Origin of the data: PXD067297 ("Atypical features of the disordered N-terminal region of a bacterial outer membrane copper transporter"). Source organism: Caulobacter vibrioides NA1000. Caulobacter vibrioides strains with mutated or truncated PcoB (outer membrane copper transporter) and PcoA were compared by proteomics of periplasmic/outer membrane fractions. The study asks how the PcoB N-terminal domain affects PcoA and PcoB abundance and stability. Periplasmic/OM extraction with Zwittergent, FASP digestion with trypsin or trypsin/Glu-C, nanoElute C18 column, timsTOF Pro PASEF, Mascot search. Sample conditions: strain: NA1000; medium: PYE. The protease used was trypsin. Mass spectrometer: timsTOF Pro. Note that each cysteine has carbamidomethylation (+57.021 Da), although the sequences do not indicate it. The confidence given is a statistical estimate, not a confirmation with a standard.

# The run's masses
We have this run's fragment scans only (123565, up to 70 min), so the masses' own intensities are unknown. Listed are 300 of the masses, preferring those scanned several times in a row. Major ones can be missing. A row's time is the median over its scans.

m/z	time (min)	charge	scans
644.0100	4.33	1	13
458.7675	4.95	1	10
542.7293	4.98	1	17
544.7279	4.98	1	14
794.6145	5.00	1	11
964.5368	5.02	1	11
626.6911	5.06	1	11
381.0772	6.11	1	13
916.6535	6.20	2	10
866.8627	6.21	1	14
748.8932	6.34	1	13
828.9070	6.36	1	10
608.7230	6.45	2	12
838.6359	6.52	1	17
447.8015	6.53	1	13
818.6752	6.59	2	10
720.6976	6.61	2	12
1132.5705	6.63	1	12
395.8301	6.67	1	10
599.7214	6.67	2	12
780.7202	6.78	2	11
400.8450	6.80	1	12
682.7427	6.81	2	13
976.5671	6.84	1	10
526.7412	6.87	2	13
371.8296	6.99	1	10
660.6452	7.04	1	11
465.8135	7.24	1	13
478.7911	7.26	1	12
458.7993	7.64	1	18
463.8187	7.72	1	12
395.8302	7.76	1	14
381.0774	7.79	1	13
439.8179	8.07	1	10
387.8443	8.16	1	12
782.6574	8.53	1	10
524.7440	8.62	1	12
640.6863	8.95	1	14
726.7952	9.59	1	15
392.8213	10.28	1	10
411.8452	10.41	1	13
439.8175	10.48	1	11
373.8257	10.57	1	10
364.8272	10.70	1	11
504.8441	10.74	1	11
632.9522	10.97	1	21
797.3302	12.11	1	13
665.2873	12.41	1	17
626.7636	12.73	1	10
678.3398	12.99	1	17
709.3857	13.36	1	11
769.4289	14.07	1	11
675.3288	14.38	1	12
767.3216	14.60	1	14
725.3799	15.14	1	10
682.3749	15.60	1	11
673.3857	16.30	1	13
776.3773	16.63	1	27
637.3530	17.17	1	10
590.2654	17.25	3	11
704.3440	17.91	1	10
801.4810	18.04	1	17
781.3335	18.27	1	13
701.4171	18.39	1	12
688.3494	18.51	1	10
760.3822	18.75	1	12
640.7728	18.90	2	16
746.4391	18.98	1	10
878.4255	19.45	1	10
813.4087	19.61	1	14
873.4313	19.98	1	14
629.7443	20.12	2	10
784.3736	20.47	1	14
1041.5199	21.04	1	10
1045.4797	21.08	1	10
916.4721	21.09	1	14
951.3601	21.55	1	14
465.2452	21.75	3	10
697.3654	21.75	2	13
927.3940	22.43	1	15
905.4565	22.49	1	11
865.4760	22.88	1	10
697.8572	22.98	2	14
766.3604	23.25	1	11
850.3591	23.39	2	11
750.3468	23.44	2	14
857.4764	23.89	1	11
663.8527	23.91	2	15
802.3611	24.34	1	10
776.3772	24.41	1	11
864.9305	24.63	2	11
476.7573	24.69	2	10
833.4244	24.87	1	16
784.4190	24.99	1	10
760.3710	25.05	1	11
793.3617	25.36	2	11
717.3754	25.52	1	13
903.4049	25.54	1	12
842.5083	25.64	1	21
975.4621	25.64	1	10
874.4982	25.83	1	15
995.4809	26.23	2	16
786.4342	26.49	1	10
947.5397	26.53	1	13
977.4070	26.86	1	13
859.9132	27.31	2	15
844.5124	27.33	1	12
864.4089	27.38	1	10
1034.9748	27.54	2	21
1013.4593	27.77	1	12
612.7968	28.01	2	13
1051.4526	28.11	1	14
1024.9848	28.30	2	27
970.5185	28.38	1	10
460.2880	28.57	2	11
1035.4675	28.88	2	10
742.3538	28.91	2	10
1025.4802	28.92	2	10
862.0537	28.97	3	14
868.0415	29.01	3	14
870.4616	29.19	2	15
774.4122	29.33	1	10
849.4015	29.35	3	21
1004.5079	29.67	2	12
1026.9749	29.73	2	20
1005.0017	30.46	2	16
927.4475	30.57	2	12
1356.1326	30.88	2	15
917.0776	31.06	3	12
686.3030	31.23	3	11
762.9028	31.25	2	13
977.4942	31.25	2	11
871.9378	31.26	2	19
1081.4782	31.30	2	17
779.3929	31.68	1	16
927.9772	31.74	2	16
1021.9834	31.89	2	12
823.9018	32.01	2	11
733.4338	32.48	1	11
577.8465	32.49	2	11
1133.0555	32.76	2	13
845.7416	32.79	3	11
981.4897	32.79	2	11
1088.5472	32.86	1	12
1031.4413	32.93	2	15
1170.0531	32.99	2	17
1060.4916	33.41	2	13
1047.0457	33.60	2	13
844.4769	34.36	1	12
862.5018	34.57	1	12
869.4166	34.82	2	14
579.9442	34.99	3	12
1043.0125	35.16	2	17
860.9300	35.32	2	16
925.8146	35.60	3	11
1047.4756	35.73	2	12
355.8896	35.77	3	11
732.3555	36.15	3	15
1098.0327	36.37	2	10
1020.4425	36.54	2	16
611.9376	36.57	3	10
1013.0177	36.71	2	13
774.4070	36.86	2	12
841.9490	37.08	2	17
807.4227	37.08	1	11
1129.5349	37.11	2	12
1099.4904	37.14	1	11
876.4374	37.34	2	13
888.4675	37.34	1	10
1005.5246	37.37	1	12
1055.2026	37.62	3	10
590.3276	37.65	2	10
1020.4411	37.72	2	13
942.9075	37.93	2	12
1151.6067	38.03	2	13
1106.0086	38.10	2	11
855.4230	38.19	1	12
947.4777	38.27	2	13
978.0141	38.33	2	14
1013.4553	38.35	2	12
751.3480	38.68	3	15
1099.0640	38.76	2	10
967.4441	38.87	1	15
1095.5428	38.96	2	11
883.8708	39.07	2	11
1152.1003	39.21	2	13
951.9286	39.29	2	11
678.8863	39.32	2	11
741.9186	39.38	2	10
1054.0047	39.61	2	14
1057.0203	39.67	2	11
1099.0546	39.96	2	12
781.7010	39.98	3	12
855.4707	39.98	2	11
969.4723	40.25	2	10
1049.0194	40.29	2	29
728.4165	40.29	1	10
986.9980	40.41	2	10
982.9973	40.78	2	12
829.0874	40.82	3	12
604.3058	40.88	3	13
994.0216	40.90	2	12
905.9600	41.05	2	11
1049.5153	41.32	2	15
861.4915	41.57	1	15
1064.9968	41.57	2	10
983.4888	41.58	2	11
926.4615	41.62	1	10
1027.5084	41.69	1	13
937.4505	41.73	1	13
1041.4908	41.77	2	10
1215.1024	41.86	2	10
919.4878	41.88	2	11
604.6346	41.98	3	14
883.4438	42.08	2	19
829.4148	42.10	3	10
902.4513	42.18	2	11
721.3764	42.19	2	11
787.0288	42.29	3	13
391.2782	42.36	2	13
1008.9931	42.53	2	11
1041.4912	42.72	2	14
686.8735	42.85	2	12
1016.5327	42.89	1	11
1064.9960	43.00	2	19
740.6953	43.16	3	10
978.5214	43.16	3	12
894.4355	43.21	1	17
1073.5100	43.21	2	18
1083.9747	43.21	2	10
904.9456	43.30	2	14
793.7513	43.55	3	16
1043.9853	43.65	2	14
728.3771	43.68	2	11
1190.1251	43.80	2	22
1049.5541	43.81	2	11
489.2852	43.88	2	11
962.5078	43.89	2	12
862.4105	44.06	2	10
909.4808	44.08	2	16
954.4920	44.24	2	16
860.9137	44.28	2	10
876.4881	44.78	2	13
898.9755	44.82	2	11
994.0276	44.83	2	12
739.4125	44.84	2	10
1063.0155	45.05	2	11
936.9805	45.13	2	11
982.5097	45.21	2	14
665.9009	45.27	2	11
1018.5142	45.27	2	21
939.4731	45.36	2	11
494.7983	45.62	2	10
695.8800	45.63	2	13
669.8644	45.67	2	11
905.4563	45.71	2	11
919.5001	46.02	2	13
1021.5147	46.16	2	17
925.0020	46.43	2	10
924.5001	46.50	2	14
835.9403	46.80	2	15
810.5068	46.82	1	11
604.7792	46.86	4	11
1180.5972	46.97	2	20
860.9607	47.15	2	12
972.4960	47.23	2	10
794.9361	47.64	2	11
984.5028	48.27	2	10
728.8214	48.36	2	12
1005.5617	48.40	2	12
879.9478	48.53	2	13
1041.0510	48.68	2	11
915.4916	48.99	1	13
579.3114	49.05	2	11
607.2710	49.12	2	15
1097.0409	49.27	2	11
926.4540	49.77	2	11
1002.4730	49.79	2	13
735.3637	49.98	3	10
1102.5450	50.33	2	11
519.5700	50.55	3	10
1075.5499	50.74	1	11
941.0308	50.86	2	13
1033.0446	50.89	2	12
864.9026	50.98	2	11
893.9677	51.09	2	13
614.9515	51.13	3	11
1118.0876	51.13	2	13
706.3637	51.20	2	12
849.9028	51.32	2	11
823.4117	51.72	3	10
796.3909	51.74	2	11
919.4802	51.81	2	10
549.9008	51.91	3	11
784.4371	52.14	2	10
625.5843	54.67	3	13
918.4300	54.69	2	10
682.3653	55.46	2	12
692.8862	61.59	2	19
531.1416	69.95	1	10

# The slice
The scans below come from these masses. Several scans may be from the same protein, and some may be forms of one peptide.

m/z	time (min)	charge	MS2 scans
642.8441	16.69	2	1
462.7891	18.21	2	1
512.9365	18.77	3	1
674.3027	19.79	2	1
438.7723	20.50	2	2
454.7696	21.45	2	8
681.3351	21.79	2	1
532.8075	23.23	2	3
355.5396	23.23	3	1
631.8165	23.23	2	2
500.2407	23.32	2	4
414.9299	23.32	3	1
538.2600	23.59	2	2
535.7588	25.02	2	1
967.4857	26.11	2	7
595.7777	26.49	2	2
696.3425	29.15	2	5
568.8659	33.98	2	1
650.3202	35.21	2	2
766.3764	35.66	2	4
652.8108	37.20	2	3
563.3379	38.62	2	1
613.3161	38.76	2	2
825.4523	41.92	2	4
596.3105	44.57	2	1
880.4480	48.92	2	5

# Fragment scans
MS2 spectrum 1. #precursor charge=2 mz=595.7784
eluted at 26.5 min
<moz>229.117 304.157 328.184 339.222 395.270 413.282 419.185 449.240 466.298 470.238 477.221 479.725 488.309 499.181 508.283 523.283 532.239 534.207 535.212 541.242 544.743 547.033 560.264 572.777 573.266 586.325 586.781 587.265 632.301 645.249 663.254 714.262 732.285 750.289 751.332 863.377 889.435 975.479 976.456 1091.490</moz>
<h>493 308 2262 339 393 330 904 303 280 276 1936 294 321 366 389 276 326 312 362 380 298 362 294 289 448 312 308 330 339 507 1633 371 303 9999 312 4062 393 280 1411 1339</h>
Likeliest peptide: VDLLSEDDRE (confident)
Assigned peaks:
y6+: 750.289
y7+: 863.377
b3+: 328.184
y5+: 663.254
y8+: 976.456
y9+: 1091.490
y3+: 419.185
y5-H2O+: 645.249
int(DL): 229.117
precursor-NH3++: 587.265
y4+: 534.207
y2+: 304.157
precursor-H2O++: 586.781
y6-H2O+: 732.285
y8-H2O++: 479.725

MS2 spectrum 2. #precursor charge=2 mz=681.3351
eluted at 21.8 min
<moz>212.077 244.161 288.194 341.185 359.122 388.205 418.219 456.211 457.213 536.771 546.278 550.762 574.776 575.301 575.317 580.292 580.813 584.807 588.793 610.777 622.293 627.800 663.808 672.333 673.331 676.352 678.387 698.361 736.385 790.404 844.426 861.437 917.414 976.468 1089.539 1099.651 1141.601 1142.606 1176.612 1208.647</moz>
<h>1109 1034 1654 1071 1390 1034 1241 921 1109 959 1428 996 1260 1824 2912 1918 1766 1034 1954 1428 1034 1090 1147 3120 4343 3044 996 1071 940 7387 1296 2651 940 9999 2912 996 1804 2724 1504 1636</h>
Likeliest peptide: ANSLDANTSEAIR (confident)
Assigned peaks:
y9+: 976.468
y7+: 790.404
precursor-H2O++: 672.333
y6+: 676.352
y5+: 575.317
y10+: 1089.539
y8+: 861.437
y11++: 588.793
y11-NH3++: 580.292
y8-NH3+: 844.426
y10-NH3++: 536.771

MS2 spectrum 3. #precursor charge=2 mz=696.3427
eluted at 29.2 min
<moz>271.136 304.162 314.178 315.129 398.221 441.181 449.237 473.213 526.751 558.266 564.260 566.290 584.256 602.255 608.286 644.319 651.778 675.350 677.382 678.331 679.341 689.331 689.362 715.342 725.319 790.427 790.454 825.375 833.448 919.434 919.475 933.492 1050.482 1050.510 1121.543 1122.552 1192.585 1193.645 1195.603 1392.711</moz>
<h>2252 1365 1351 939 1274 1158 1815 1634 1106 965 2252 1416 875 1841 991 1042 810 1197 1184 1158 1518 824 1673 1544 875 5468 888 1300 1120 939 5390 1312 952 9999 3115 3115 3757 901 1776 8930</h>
Likeliest peptide: AQAAMQ(deam)LIDSGSAK (confident)
Assigned peaks:
y10+: 1050.510
y8+: 790.427
y9+: 919.475
y12+: 1192.585
y11+: 1121.543
y11+ isotope: 1122.552
b3+: 271.136
y6+: 564.260
b6+: 602.255
y5+: 449.237
b5+: 473.213
b7+: 715.342
b6-H2O+: 584.256

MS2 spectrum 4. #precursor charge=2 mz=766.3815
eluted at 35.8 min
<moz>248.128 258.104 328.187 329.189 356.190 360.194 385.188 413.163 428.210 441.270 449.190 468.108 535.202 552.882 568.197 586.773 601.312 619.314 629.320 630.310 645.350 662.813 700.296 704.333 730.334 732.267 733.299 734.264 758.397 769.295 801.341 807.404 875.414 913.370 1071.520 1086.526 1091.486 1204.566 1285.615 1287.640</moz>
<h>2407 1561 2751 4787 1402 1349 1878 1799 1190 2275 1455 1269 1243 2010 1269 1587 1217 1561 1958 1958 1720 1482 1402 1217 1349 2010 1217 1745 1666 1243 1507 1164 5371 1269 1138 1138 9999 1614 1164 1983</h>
Relative to scan 1, the neutral mass is about 341.21 Da heavier. The peaks in common include that scan's b3+. Shifted by that mass: scan 1's y2+ to 645.350 (y5+ here), y4+ to 875.414 (y7+ here), y6+ to 1091.486 (y9+ here), y7+ to 1204.566 (y10+ here).
Likeliest peptide: VDLLSEDDREIVE (confident)
Assigned peaks:
y9+: 1091.486
y7+: 875.414
b3+: 328.187
b4+: 441.270
y5+: 645.350
y10+: 1204.566
b10++: 586.773
b11+: 1285.615

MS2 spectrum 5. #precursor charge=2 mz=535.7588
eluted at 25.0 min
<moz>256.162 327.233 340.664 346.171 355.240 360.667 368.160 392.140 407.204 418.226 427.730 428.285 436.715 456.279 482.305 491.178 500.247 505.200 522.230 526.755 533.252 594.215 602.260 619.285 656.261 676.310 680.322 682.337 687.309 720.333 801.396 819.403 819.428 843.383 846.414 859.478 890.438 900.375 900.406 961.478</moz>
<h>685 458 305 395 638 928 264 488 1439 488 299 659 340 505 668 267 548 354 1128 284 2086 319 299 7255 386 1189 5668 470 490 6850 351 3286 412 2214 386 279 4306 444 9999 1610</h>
Likeliest peptide: AVGYFDEAAK (confident)
Assigned peaks:
y8+: 900.406
y6+: 680.322
y7+: 843.383
y5+: 533.252
y4+: 418.226
y6++: 340.664
precursor-H2O++: 526.755
int(GYF): 368.160

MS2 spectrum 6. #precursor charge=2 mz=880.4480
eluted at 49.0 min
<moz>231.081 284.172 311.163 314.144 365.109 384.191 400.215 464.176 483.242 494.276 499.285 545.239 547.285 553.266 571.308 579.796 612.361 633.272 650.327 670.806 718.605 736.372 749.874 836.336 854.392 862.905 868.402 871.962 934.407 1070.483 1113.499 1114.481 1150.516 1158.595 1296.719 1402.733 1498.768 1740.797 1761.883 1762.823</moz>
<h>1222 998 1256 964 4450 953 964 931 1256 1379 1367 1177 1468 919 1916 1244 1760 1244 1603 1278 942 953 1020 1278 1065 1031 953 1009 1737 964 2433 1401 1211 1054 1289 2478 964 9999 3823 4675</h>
Likeliest peptide: VAAVSAIGGVVSDAVVCGE (probable)
Assigned peaks:
y3+: 365.109
b7+: 612.361
b6+: 499.285
b15+: 1296.719
y8+: 836.336
y5-H2O+: 545.239
y4+: 464.176

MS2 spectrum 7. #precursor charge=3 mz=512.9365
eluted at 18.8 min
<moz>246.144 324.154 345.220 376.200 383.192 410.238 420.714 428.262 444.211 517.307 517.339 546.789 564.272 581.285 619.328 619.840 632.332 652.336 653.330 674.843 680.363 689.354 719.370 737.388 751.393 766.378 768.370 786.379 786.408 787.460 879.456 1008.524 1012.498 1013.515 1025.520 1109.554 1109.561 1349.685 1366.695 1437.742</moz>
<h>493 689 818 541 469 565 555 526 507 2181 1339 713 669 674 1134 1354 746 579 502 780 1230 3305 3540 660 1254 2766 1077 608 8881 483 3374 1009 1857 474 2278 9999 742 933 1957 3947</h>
Likeliest peptide: VAEKPPEPGDTAVAR (confident)
Assigned peaks:
y8+: 786.408
y14+: 1437.742
y14++: 719.370
y7+: 689.354
y5+: 517.307
y13+: 1366.695
y10+: 1012.498
b7+: 751.393
y12++: 619.328
y13-NH3+: 1349.685
y3+: 345.220
y13-H2O++: 674.843
y6+: 632.332
y11+: 1109.561
int(PPE): 324.154
b4-H2O+: 410.238
b7++: 376.200

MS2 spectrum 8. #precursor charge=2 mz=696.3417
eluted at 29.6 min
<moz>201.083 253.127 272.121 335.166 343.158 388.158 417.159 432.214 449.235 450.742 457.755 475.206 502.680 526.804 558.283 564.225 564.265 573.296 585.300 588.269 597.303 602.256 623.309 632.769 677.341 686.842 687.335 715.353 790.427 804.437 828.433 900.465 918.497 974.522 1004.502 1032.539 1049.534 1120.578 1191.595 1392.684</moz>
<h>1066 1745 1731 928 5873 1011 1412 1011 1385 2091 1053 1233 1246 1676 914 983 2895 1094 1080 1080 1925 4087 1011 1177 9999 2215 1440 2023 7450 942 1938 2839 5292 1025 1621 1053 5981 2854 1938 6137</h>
The same precursor as scan 3 and at about the same time. A modification may sit on another residue here, which would move the fragments between the two sites. Recurring here: scan 3's b6+, b7+, y5+, y6+ and y8+.
Likeliest peptide: AQ(deam)AAMQLIDSGSAK (confident)
Assigned peaks:
y7+: 677.341
y8+: 790.427
y10+: 1049.534
b4+: 343.158
y9+: 918.497
b6+: 602.256
y6+: 564.265
y11+: 1120.578
y9-H2O+: 900.465
y9-H2O++: 450.742
b7+: 715.353
b8+: 828.433
y12+: 1191.595
b3+: 272.121
precursor-H2O++: 687.335
y5+: 449.235
b2+: 201.083
y5-NH3+: 432.214

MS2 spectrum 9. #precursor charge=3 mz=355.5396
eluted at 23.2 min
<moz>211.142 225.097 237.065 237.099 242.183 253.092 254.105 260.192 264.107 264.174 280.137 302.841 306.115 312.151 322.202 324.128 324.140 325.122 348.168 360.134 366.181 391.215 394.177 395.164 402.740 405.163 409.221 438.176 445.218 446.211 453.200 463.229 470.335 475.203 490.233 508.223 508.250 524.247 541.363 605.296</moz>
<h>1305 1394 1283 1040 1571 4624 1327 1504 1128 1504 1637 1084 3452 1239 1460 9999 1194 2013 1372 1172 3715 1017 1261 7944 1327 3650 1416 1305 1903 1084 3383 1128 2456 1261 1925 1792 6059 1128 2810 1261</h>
Likeliest peptide: SIDHAAPILK (probable)
Assigned peaks:
y5+: 541.363
y4+: 470.335
y2+: 260.192
b5+: 524.247

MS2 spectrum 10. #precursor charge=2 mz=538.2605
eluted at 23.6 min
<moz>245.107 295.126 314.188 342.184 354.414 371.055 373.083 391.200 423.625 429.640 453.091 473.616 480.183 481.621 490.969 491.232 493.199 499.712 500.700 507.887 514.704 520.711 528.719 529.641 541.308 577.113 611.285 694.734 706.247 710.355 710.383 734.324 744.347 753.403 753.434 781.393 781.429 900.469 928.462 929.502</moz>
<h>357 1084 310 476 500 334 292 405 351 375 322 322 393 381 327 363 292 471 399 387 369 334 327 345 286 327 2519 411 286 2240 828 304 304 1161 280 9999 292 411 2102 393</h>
Likeliest peptide: NARPGDVAFE (confident)
Assigned peaks:
b8+: 781.393
b6+: 611.285
b7+: 710.355
b9+: 928.462
y2+: 295.126
b3+: 342.184
a9+: 900.469
b8++: 391.200
a3+: 314.188
y7+: 734.324

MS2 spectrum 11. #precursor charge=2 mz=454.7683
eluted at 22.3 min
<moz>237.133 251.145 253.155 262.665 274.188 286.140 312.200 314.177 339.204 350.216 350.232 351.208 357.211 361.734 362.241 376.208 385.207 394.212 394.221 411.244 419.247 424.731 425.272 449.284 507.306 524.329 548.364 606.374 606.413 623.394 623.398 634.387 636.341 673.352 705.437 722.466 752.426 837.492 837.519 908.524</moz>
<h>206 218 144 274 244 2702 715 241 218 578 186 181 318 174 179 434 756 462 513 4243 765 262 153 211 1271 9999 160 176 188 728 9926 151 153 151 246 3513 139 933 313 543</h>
Likeliest peptide: ADVVLHVR (confident)
Assigned peaks:
y4+: 524.329
y5+: 623.398
y3+: 411.244
y6+: 722.466
b3+: 286.140
y4-NH3+: 507.306
y7+: 837.492
y7++: 419.247
b4+: 385.207
y5++: 312.200
int(VLH): 350.216
precursor+: 908.524
y3-NH3+: 394.221
a4+: 357.211
y4++: 262.665
y6-NH3+: 705.437
y2+: 274.188
int(VVLH): 449.284
int(HV): 237.133
y5-NH3+: 606.374
y6++: 361.734

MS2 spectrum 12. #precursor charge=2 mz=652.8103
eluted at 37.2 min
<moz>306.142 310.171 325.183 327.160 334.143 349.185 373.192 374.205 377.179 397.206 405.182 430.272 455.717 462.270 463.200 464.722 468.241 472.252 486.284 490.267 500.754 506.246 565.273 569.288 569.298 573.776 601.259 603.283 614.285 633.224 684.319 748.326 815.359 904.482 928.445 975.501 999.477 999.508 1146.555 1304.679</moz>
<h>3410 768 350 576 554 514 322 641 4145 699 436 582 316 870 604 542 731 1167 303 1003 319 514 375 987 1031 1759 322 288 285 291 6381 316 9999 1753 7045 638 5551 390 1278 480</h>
Likeliest peptide: SAFALMDTASYK (confident)
Assigned peaks:
y7+: 815.359
y8+: 928.445
y6+: 684.319
y9+: 999.477
b4+: 377.179
b3+: 306.142
y10++: 573.776
y10+: 1146.555
b5-H2O+: 472.252
y5+: 569.298
b5+: 490.267
a5+: 462.270
y2+: 310.171
y4+: 468.241
y3+: 397.206
y8++: 464.722
a4+: 349.185
y10-NH3++: 565.273
y8-H2O++: 455.717

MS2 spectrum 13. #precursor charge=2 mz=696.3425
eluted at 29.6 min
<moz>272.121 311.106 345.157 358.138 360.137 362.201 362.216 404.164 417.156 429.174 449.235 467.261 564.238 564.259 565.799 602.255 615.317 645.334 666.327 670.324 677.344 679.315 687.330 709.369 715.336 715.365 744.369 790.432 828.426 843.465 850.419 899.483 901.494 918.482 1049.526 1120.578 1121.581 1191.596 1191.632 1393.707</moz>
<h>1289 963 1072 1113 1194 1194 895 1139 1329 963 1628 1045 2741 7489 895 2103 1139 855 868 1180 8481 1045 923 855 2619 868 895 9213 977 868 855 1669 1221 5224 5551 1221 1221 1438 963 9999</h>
Same precursor as scan 3 and at about the same time. A modification may sit on another residue here, which would move the fragments between the two sites. Recurring here: scan 3's b6+, b7+, y5+, y6+ and y8+.
Likeliest peptide: AQ(deam)AAMQLIDSGSAK (confident)
Assigned peaks:
y8+: 790.432
y7+: 677.344
y6+: 564.259
y10+: 1049.526
y9+: 918.482
b7+: 715.336
b6+: 602.255
y5+: 449.235
y12+: 1191.596
b3+: 272.121
y11+: 1120.578
y11+ isotope: 1121.581
y4+: 362.201
b8+: 828.426
precursor-H2O++: 687.330

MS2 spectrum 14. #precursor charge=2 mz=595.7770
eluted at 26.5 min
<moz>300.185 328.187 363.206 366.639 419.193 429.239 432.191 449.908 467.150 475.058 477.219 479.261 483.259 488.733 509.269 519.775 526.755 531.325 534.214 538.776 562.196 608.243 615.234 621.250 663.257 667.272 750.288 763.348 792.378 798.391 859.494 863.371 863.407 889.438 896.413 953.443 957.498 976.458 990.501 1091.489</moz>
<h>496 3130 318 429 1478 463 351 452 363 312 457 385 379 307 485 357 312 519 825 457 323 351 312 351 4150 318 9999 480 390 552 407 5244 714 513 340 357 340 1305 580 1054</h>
Same precursor as scan 1 and at about the same time. The peaks in common include that scan's b3+, y3+, y4+, y5+, y6+, y7+, y8+ and y9+.
Likeliest peptide: VDLLSEDDRE (confident)
Assigned peaks:
y6+: 750.288
y7+: 863.371
y5+: 663.257
b3+: 328.187
y3+: 419.193
y8+: 976.458
y9+: 1091.489
y4+: 534.214
y6-H2O++: 366.639
y7++: 432.191
y8++: 488.733

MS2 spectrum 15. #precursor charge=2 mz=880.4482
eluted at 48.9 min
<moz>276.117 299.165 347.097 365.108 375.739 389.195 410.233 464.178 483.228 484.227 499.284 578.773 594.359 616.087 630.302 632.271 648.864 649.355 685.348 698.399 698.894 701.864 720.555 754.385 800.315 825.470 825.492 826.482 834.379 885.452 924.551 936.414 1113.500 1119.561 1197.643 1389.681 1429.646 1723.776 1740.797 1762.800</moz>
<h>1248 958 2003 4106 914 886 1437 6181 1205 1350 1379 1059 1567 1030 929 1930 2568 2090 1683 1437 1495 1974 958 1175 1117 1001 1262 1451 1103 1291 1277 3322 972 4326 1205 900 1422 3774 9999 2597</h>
The same precursor as scan 6 and at about the same time. Recurring here: that scan's b6+, y3+ and y4+.
Likeliest peptide: VAAVSAIGGVVSDAVVCGE (probable)
Assigned peaks:
y4+: 464.178
y3+: 365.108
y3-H2O+: 347.097
b7-H2O+: 594.359
b5-H2O+: 410.233
b6+: 499.284
b11+: 924.551
b10+: 825.492
b14+: 1197.643

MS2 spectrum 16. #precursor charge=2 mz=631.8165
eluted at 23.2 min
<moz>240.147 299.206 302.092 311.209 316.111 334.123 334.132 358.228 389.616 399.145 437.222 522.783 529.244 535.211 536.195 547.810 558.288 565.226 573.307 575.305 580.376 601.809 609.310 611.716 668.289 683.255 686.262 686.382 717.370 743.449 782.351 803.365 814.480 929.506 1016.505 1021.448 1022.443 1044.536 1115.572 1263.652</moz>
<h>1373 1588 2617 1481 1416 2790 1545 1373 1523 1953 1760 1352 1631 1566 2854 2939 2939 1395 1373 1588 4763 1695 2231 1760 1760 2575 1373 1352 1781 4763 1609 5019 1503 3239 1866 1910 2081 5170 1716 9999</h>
Likeliest peptide: LKPAAVYADDAE (confident)
Assigned peaks:
b10+: 1044.536
b6+: 580.376
b7+: 743.449
b9+: 929.506
b11++: 558.288
y3+: 334.123
y6+: 683.255
y10+ isotope: 1022.443
y10+: 1021.448
b11+: 1115.572
b8+: 814.480
y3-H2O+: 316.111
int(PAAVYA): 573.307

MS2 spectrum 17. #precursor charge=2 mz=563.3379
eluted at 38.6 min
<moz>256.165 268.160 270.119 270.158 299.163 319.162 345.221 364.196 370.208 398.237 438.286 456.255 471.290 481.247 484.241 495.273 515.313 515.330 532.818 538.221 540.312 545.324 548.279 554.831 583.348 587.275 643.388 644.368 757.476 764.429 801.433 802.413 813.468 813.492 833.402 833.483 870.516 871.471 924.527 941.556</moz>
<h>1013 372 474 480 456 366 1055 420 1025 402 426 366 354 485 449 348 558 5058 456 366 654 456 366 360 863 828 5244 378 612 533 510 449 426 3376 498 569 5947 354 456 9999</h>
Likeliest peptide: ALAGGLQGLGLR (confident)
Assigned peaks:
y10+: 941.556
y9+: 870.516
y6+: 643.388
y5+: 515.330
y8+: 813.492
y3+: 345.221
b5+: 370.208
b3+: 256.165
b9-NH3+: 764.429
y10-NH3+: 924.527
precursor-NH3++: 554.831

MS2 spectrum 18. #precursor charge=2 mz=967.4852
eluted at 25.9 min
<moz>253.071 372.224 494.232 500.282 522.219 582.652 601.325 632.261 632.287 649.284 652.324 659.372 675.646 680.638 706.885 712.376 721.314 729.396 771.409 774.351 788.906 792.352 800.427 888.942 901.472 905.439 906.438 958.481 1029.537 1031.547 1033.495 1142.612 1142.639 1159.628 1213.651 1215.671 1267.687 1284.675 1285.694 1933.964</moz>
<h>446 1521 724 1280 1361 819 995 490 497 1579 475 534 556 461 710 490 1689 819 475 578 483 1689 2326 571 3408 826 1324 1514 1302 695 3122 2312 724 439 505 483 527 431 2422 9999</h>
Likeliest peptide: ASQ(deam)AYQAALQTAQTQGPAK (probable); else ASQAYQ(deam)AALQTAQTQGPAK (unlikely)
The fragments leave the site open.
Assigned peaks under the best match:
precursor+: 1933.964
y9+: 901.472
b10+: 1033.495
y8+: 800.427
y11+: 1142.612
b7+: 721.314
b8+: 792.352
y4+: 372.224
precursor-H2O++: 958.481
b5+: 522.219
y10+: 1029.537
y5+: 500.282
y6+: 601.325
b9+: 905.439
y7+: 729.396
y14++: 706.885
y12+: 1213.651
b6-H2O+: 632.261

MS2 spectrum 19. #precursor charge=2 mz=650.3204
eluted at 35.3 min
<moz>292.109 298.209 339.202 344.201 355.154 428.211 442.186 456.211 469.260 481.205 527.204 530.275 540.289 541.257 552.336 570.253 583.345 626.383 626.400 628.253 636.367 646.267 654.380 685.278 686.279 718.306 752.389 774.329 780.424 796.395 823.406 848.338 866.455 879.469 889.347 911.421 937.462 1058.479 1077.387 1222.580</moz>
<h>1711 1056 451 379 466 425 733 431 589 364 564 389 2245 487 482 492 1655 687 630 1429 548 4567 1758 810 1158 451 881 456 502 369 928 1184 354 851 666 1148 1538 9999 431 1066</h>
Likeliest peptide: ALILDGAPDAASGE (confident)
Assigned peaks:
y7+: 646.267
b7+: 654.380
y3+: 292.109
b6+: 583.345
y7-H2O+: 628.253
b3+: 298.209
a7+: 626.383
y10+: 889.347
b7-H2O+: 636.367
y9+: 774.329
b9+: 866.455

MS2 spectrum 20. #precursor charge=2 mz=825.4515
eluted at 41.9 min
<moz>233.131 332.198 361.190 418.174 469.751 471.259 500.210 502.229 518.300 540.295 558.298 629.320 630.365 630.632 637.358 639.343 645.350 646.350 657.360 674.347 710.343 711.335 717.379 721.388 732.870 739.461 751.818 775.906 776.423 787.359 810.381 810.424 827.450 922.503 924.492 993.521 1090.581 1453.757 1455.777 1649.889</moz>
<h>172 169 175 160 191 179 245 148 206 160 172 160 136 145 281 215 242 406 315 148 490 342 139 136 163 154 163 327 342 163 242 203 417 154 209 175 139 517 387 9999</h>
Likeliest peptide: VPYPTVALVGYTNAGK (probable)
Assigned peaks:
precursor+: 1649.889
y14+: 1453.757
y7+: 710.343
y15++: 775.906
b6+: 657.360
b6-H2O+: 639.343
y10+: 993.521
b5+: 558.298
a3+: 332.198
y9+: 922.503

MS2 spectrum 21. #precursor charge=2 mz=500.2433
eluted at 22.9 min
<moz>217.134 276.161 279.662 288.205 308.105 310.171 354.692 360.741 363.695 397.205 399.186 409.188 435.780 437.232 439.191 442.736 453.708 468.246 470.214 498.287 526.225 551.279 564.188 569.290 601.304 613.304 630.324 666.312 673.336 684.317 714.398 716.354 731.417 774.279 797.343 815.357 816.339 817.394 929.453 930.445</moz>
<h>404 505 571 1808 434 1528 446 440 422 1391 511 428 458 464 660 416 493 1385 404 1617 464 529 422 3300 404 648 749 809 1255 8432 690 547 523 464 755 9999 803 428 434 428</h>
Compared with scan 12, this peptide measures about 305.13 Da lighter. Shared peaks include scan 12's y2+, y3+, y4+, y5+, y6+ and y7+.
Likeliest peptide: ALMDTASYK (confident)
Assigned peaks:
y7+: 815.357
y6+: 684.317
y5+: 569.290
y2+: 310.171
y3+: 397.205
y4+: 468.246
y6-H2O+: 666.312
y7-H2O+: 797.343
y5-H2O+: 551.279

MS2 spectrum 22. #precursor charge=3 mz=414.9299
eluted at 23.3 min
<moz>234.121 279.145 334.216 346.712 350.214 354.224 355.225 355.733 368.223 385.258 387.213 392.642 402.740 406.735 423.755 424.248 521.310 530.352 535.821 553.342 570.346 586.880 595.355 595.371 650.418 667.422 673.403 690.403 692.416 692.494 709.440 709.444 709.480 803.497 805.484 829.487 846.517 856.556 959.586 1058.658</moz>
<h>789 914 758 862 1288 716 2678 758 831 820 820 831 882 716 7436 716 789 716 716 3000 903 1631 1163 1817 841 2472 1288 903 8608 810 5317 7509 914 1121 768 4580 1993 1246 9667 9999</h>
Likeliest peptide: ALVIHPARPLR (confident)
Assigned peaks:
y9+: 1058.658
y8+: 959.586
y6-NH3+: 692.416
y6+: 709.444
y7++: 423.755
y7-NH3+: 829.487
y6++: 355.225
y5-NH3+: 595.371
y6-NH3++: 346.712
y3-NH3+: 368.223
y3+: 385.258
y9-NH3++: 521.310

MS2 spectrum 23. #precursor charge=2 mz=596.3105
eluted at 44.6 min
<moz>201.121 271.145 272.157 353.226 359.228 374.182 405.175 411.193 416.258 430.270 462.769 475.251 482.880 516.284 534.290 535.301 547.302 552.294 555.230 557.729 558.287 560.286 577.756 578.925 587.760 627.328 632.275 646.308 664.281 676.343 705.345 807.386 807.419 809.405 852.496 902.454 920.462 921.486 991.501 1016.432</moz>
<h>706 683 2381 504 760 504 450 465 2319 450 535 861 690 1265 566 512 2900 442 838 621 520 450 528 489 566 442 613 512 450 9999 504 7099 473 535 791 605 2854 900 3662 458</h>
Likeliest peptide: SLALMQ(deam)MGAIR (confident)
Assigned peaks:
y6+: 676.343
y7+: 807.386
y9+: 991.501
y5+: 547.302
y8+: 920.462
b3+: 272.157
y4+: 416.258
b5+: 516.284
b2+: 201.121
b6-H2O+: 627.328

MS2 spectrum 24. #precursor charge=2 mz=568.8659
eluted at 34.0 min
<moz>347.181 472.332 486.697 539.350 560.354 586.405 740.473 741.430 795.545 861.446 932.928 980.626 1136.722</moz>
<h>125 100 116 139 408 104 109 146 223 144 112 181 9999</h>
Likeliest peptide: RGQPLLILAR (probable)
Assigned peaks:
precursor+: 1136.722
precursor-NH3++: 560.354
y7+: 795.545
y9+: 980.626
y4+: 472.332

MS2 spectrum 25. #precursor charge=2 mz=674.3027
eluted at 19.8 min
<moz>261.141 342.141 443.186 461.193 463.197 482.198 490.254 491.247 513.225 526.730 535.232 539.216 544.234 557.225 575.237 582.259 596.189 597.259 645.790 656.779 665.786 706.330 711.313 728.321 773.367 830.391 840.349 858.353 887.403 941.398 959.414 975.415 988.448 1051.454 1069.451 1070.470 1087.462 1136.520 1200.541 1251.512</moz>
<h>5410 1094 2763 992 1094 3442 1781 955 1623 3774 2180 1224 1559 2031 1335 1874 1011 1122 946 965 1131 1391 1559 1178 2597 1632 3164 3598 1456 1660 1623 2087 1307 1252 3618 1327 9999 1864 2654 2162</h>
Likeliest peptide: GGTGSTGGPGETQIE (confident)
Assigned peaks:
b13+: 1087.462
y2+: 261.141
b13-H2O+: 1069.451
b11+: 858.353
b11-H2O+: 840.349
b6-H2O+: 443.186
b14+: 1200.541
y7+: 773.367
b8-H2O+: 557.225
y4+: 490.254
b12-H2O+: 941.398
y8+: 830.391
int(PGETQ): 513.225
b12+: 959.414
b10-H2O+: 711.313
y9+: 887.403
b8+: 575.237
y10+: 988.448
precursor-NH3++: 665.786
b5-H2O+: 342.141
b6+: 461.193

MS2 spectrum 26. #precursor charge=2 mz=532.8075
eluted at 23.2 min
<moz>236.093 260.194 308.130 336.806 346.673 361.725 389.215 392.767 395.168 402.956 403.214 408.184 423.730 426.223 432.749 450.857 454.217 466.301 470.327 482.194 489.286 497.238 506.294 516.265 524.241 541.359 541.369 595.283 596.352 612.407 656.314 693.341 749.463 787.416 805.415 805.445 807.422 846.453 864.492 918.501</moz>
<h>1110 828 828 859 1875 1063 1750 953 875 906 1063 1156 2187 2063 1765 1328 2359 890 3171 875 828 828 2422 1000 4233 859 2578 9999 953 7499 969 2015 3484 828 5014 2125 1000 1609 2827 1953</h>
Same neutral mass as scan 9, in a different charge state and at about the same time. Shared peaks include scan 9's b5+, y2+, y4+ and y5+.
Likeliest peptide: SIDHAAPILK (confident)
Assigned peaks:
b6+: 595.283
y6+: 612.407
b8+: 805.415
b5+: 524.241
y7+: 749.463
y4+: 470.327
y8+: 864.492
y5+: 541.369
b9+: 918.501
b7++: 346.673
y8++: 432.749
b8++: 403.214
int(DHAA): 395.168
y2+: 260.194
y9++: 489.286
b8-H2O+: 787.416

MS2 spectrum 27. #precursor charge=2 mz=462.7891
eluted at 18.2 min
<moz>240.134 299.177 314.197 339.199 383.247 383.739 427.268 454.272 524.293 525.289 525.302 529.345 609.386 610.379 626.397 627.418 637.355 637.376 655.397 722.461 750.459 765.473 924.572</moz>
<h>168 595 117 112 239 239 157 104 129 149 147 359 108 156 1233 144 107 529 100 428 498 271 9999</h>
Likeliest peptide: AARPQIIR (confident)
Assigned peaks:
precursor+: 924.572
y5+: 626.397
b6+: 637.376
b7+: 750.459
a7+: 722.461
y4+: 529.345
y6-NH3+: 765.473
y7++: 427.268
b5+: 524.293
int(PQI): 339.199
a6+: 609.386
precursor-NH3++: 454.272

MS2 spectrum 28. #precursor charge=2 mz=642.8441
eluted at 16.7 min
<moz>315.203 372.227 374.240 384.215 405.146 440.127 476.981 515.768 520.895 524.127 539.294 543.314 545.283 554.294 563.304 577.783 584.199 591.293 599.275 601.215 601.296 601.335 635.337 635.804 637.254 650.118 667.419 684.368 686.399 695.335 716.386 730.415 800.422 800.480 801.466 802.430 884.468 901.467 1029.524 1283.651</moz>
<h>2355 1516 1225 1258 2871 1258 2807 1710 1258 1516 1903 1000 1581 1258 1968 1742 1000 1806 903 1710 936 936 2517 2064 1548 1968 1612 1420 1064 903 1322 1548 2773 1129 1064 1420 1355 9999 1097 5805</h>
Compared with scan 18, the neutral mass is about 649.28 Da lighter. The peaks in common include scan 18's y4+, y6+, y8+, y9+ and y10+.
Likeliest peptide: AALQTAQTQGPAK (confident)
Assigned peaks:
y9+: 901.467
y8+: 800.422
y3+: 315.203
y11-NH3++: 563.304
y4+: 372.227
b7+: 684.368
y10+: 1029.524
y6+: 601.335

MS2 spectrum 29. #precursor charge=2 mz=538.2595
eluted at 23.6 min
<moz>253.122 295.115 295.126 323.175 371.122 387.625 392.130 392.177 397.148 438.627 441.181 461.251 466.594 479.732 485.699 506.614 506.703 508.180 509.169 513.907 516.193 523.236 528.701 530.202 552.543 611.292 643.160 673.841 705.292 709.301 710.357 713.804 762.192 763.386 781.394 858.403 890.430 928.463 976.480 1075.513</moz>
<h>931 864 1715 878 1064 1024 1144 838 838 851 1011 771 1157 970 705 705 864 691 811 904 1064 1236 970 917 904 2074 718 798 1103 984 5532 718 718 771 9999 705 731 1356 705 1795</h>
Same precursor as scan 10 and at about the same time. Recurring here: that scan's b6+, b7+, b8+, b9+ and y2+.
Likeliest peptide: NARPGDVAFE (confident)
Assigned peaks:
b8+: 781.394
b7+: 710.357
b6+: 611.292
precursor+: 1075.513
y2+: 295.126
b9+: 928.463
b8-H2O+: 763.386
y8+: 890.430

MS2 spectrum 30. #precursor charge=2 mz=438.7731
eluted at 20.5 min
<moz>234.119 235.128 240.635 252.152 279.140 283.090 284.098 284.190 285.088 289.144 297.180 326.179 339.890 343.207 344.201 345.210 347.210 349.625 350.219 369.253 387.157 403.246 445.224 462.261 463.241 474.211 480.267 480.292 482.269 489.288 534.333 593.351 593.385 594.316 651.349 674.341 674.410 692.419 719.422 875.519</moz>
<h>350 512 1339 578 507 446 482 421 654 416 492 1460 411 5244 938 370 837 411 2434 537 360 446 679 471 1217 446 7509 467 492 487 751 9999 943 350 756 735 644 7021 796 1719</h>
Against scan 22, this peptide measures about 366.24 Da lighter. Moved by the same mass, divided by the ion's charge: scan 22's y6+ to 343.207 (y3+ here), y7++ to 240.635 (y4++ here), y8+ to 593.351 (y5+ here), y9+ to 692.419 (y6+ here).
Likeliest peptide: ALVIHPAR (confident)
Assigned peaks:
y5+: 593.351
y4+: 480.267
y6+: 692.419
y3+: 343.207
int(VIH): 350.219
y3-NH3+: 326.179
y4++: 240.635
y4-NH3+: 463.241
b5+: 534.333
y5++: 297.180

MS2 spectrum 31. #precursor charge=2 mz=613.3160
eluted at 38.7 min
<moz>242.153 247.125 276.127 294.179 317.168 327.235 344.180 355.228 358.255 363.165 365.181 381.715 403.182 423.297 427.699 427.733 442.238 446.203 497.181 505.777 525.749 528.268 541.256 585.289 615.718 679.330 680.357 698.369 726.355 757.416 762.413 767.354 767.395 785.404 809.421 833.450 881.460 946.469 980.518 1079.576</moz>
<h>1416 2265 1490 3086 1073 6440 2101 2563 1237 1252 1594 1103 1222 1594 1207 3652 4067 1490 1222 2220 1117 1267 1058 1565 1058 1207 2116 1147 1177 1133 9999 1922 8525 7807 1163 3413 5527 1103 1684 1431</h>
Likeliest peptide: IAGLIDDSPPVE (confident)
Assigned peaks:
b8-H2O+: 767.395
b8+: 785.404
a4+: 327.235
int(PPV): 294.179
b4+: 355.228
y2+: 247.125
b7-H2O+: 680.357
y3+: 344.180
b3+: 242.153
y5+: 528.268
b7+: 698.369

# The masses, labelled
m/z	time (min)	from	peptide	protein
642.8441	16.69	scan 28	AALQTAQTQGPAK	Conserved hypothetical membrane protein (A0A0H3C8N5)
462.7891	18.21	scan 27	AARPQIIR	Parvulin-like PPIase (A0A0H3CAX1)
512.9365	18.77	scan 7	VAEKPPEPGDTAVAR	Parvulin-like PPIase (A0A0H3CAX1)
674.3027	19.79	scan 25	GGTGSTGGPGETQIE	hflX
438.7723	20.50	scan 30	ALVIHPAR	hflX
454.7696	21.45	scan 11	ADVVLHVR	hflX
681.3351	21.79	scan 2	ANSLDANTSEAIR	Conserved hypothetical membrane protein (A0A0H3C8N5)
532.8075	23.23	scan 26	SIDHAAPILK	hflX
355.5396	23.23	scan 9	SIDHAAPILK	hflX
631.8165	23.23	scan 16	LKPAAVYADDAE	Feruloyl-CoA synthetase (A0A0H3C4G9)
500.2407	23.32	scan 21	ALMDTASYK	Conserved hypothetical membrane protein (A0A0H3C8N5)
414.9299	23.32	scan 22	ALVIHPARPLR	hflX
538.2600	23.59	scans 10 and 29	NARPGDVAFE	Feruloyl-CoA synthetase (A0A0H3C4G9)
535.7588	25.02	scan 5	AVGYFDEAAK	Conserved hypothetical membrane protein (A0A0H3C8N5)
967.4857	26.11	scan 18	ASQ(deam)AYQAALQTAQTQGPAK (site uncertain)	Conserved hypothetical membrane protein (A0A0H3C8N5)
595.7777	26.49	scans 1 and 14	VDLLSEDDRE	hflX
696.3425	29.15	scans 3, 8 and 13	AQAAMQ(deam)LIDSGSAK	Conserved hypothetical membrane protein (A0A0H3C8N5)
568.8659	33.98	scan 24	RGQPLLILAR	Feruloyl-CoA synthetase (A0A0H3C4G9)
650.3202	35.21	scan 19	ALILDGAPDAASGE	Feruloyl-CoA synthetase (A0A0H3C4G9)
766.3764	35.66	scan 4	VDLLSEDDREIVE	hflX
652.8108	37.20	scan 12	SAFALMDTASYK	Conserved hypothetical membrane protein (A0A0H3C8N5)
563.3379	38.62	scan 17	ALAGGLQGLGLR	Feruloyl-CoA synthetase (A0A0H3C4G9)
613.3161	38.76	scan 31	IAGLIDDSPPVE	hflX
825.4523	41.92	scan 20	VPYPTVALVGYTNAGK	hflX
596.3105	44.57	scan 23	SLALMQ(deam)MGAIR	Conserved hypothetical membrane protein (A0A0H3C8N5)
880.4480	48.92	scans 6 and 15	VAAVSAIGGVVSDAVVCGE	Feruloyl-CoA synthetase (A0A0H3C4G9)

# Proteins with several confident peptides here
- Scans 1, 4, 9, 11, 14, 20, 22, 25, 26, 30 and 31: 9 peptides of GTPase HflX (hflX, A0A0H3C7H6). These scans cover residues 8-28, 163-177, 211-226, 293-300, 338-350 and 376-387 of its 446 residues.
- Scans 2, 3, 5, 8, 12, 13, 18, 21, 23 and 28: 8 peptides of Conserved hypothetical membrane protein (CCNA_01724, A0A0H3C8N5). These scans cover residues 56-74, 92-102, 111-120, 135-146, 191-203 and 206-219 of its 250 residues.
- Scans 6, 10, 15, 16, 17, 19, 24 and 29: 6 peptides of Feruloyl-CoA synthetase (CCNA_00395, A0A0H3C4G9). These scans cover residues 84-105, 148-159, 180-189, 480-498 and 548-561 of its 596 residues.
- Scans 7 and 27: 2 peptides of Parvulin-like PPIase (CCNA_03163, A0A0H3CAX1). These scans cover residues 30-44 and 251-258 of its 323 residues.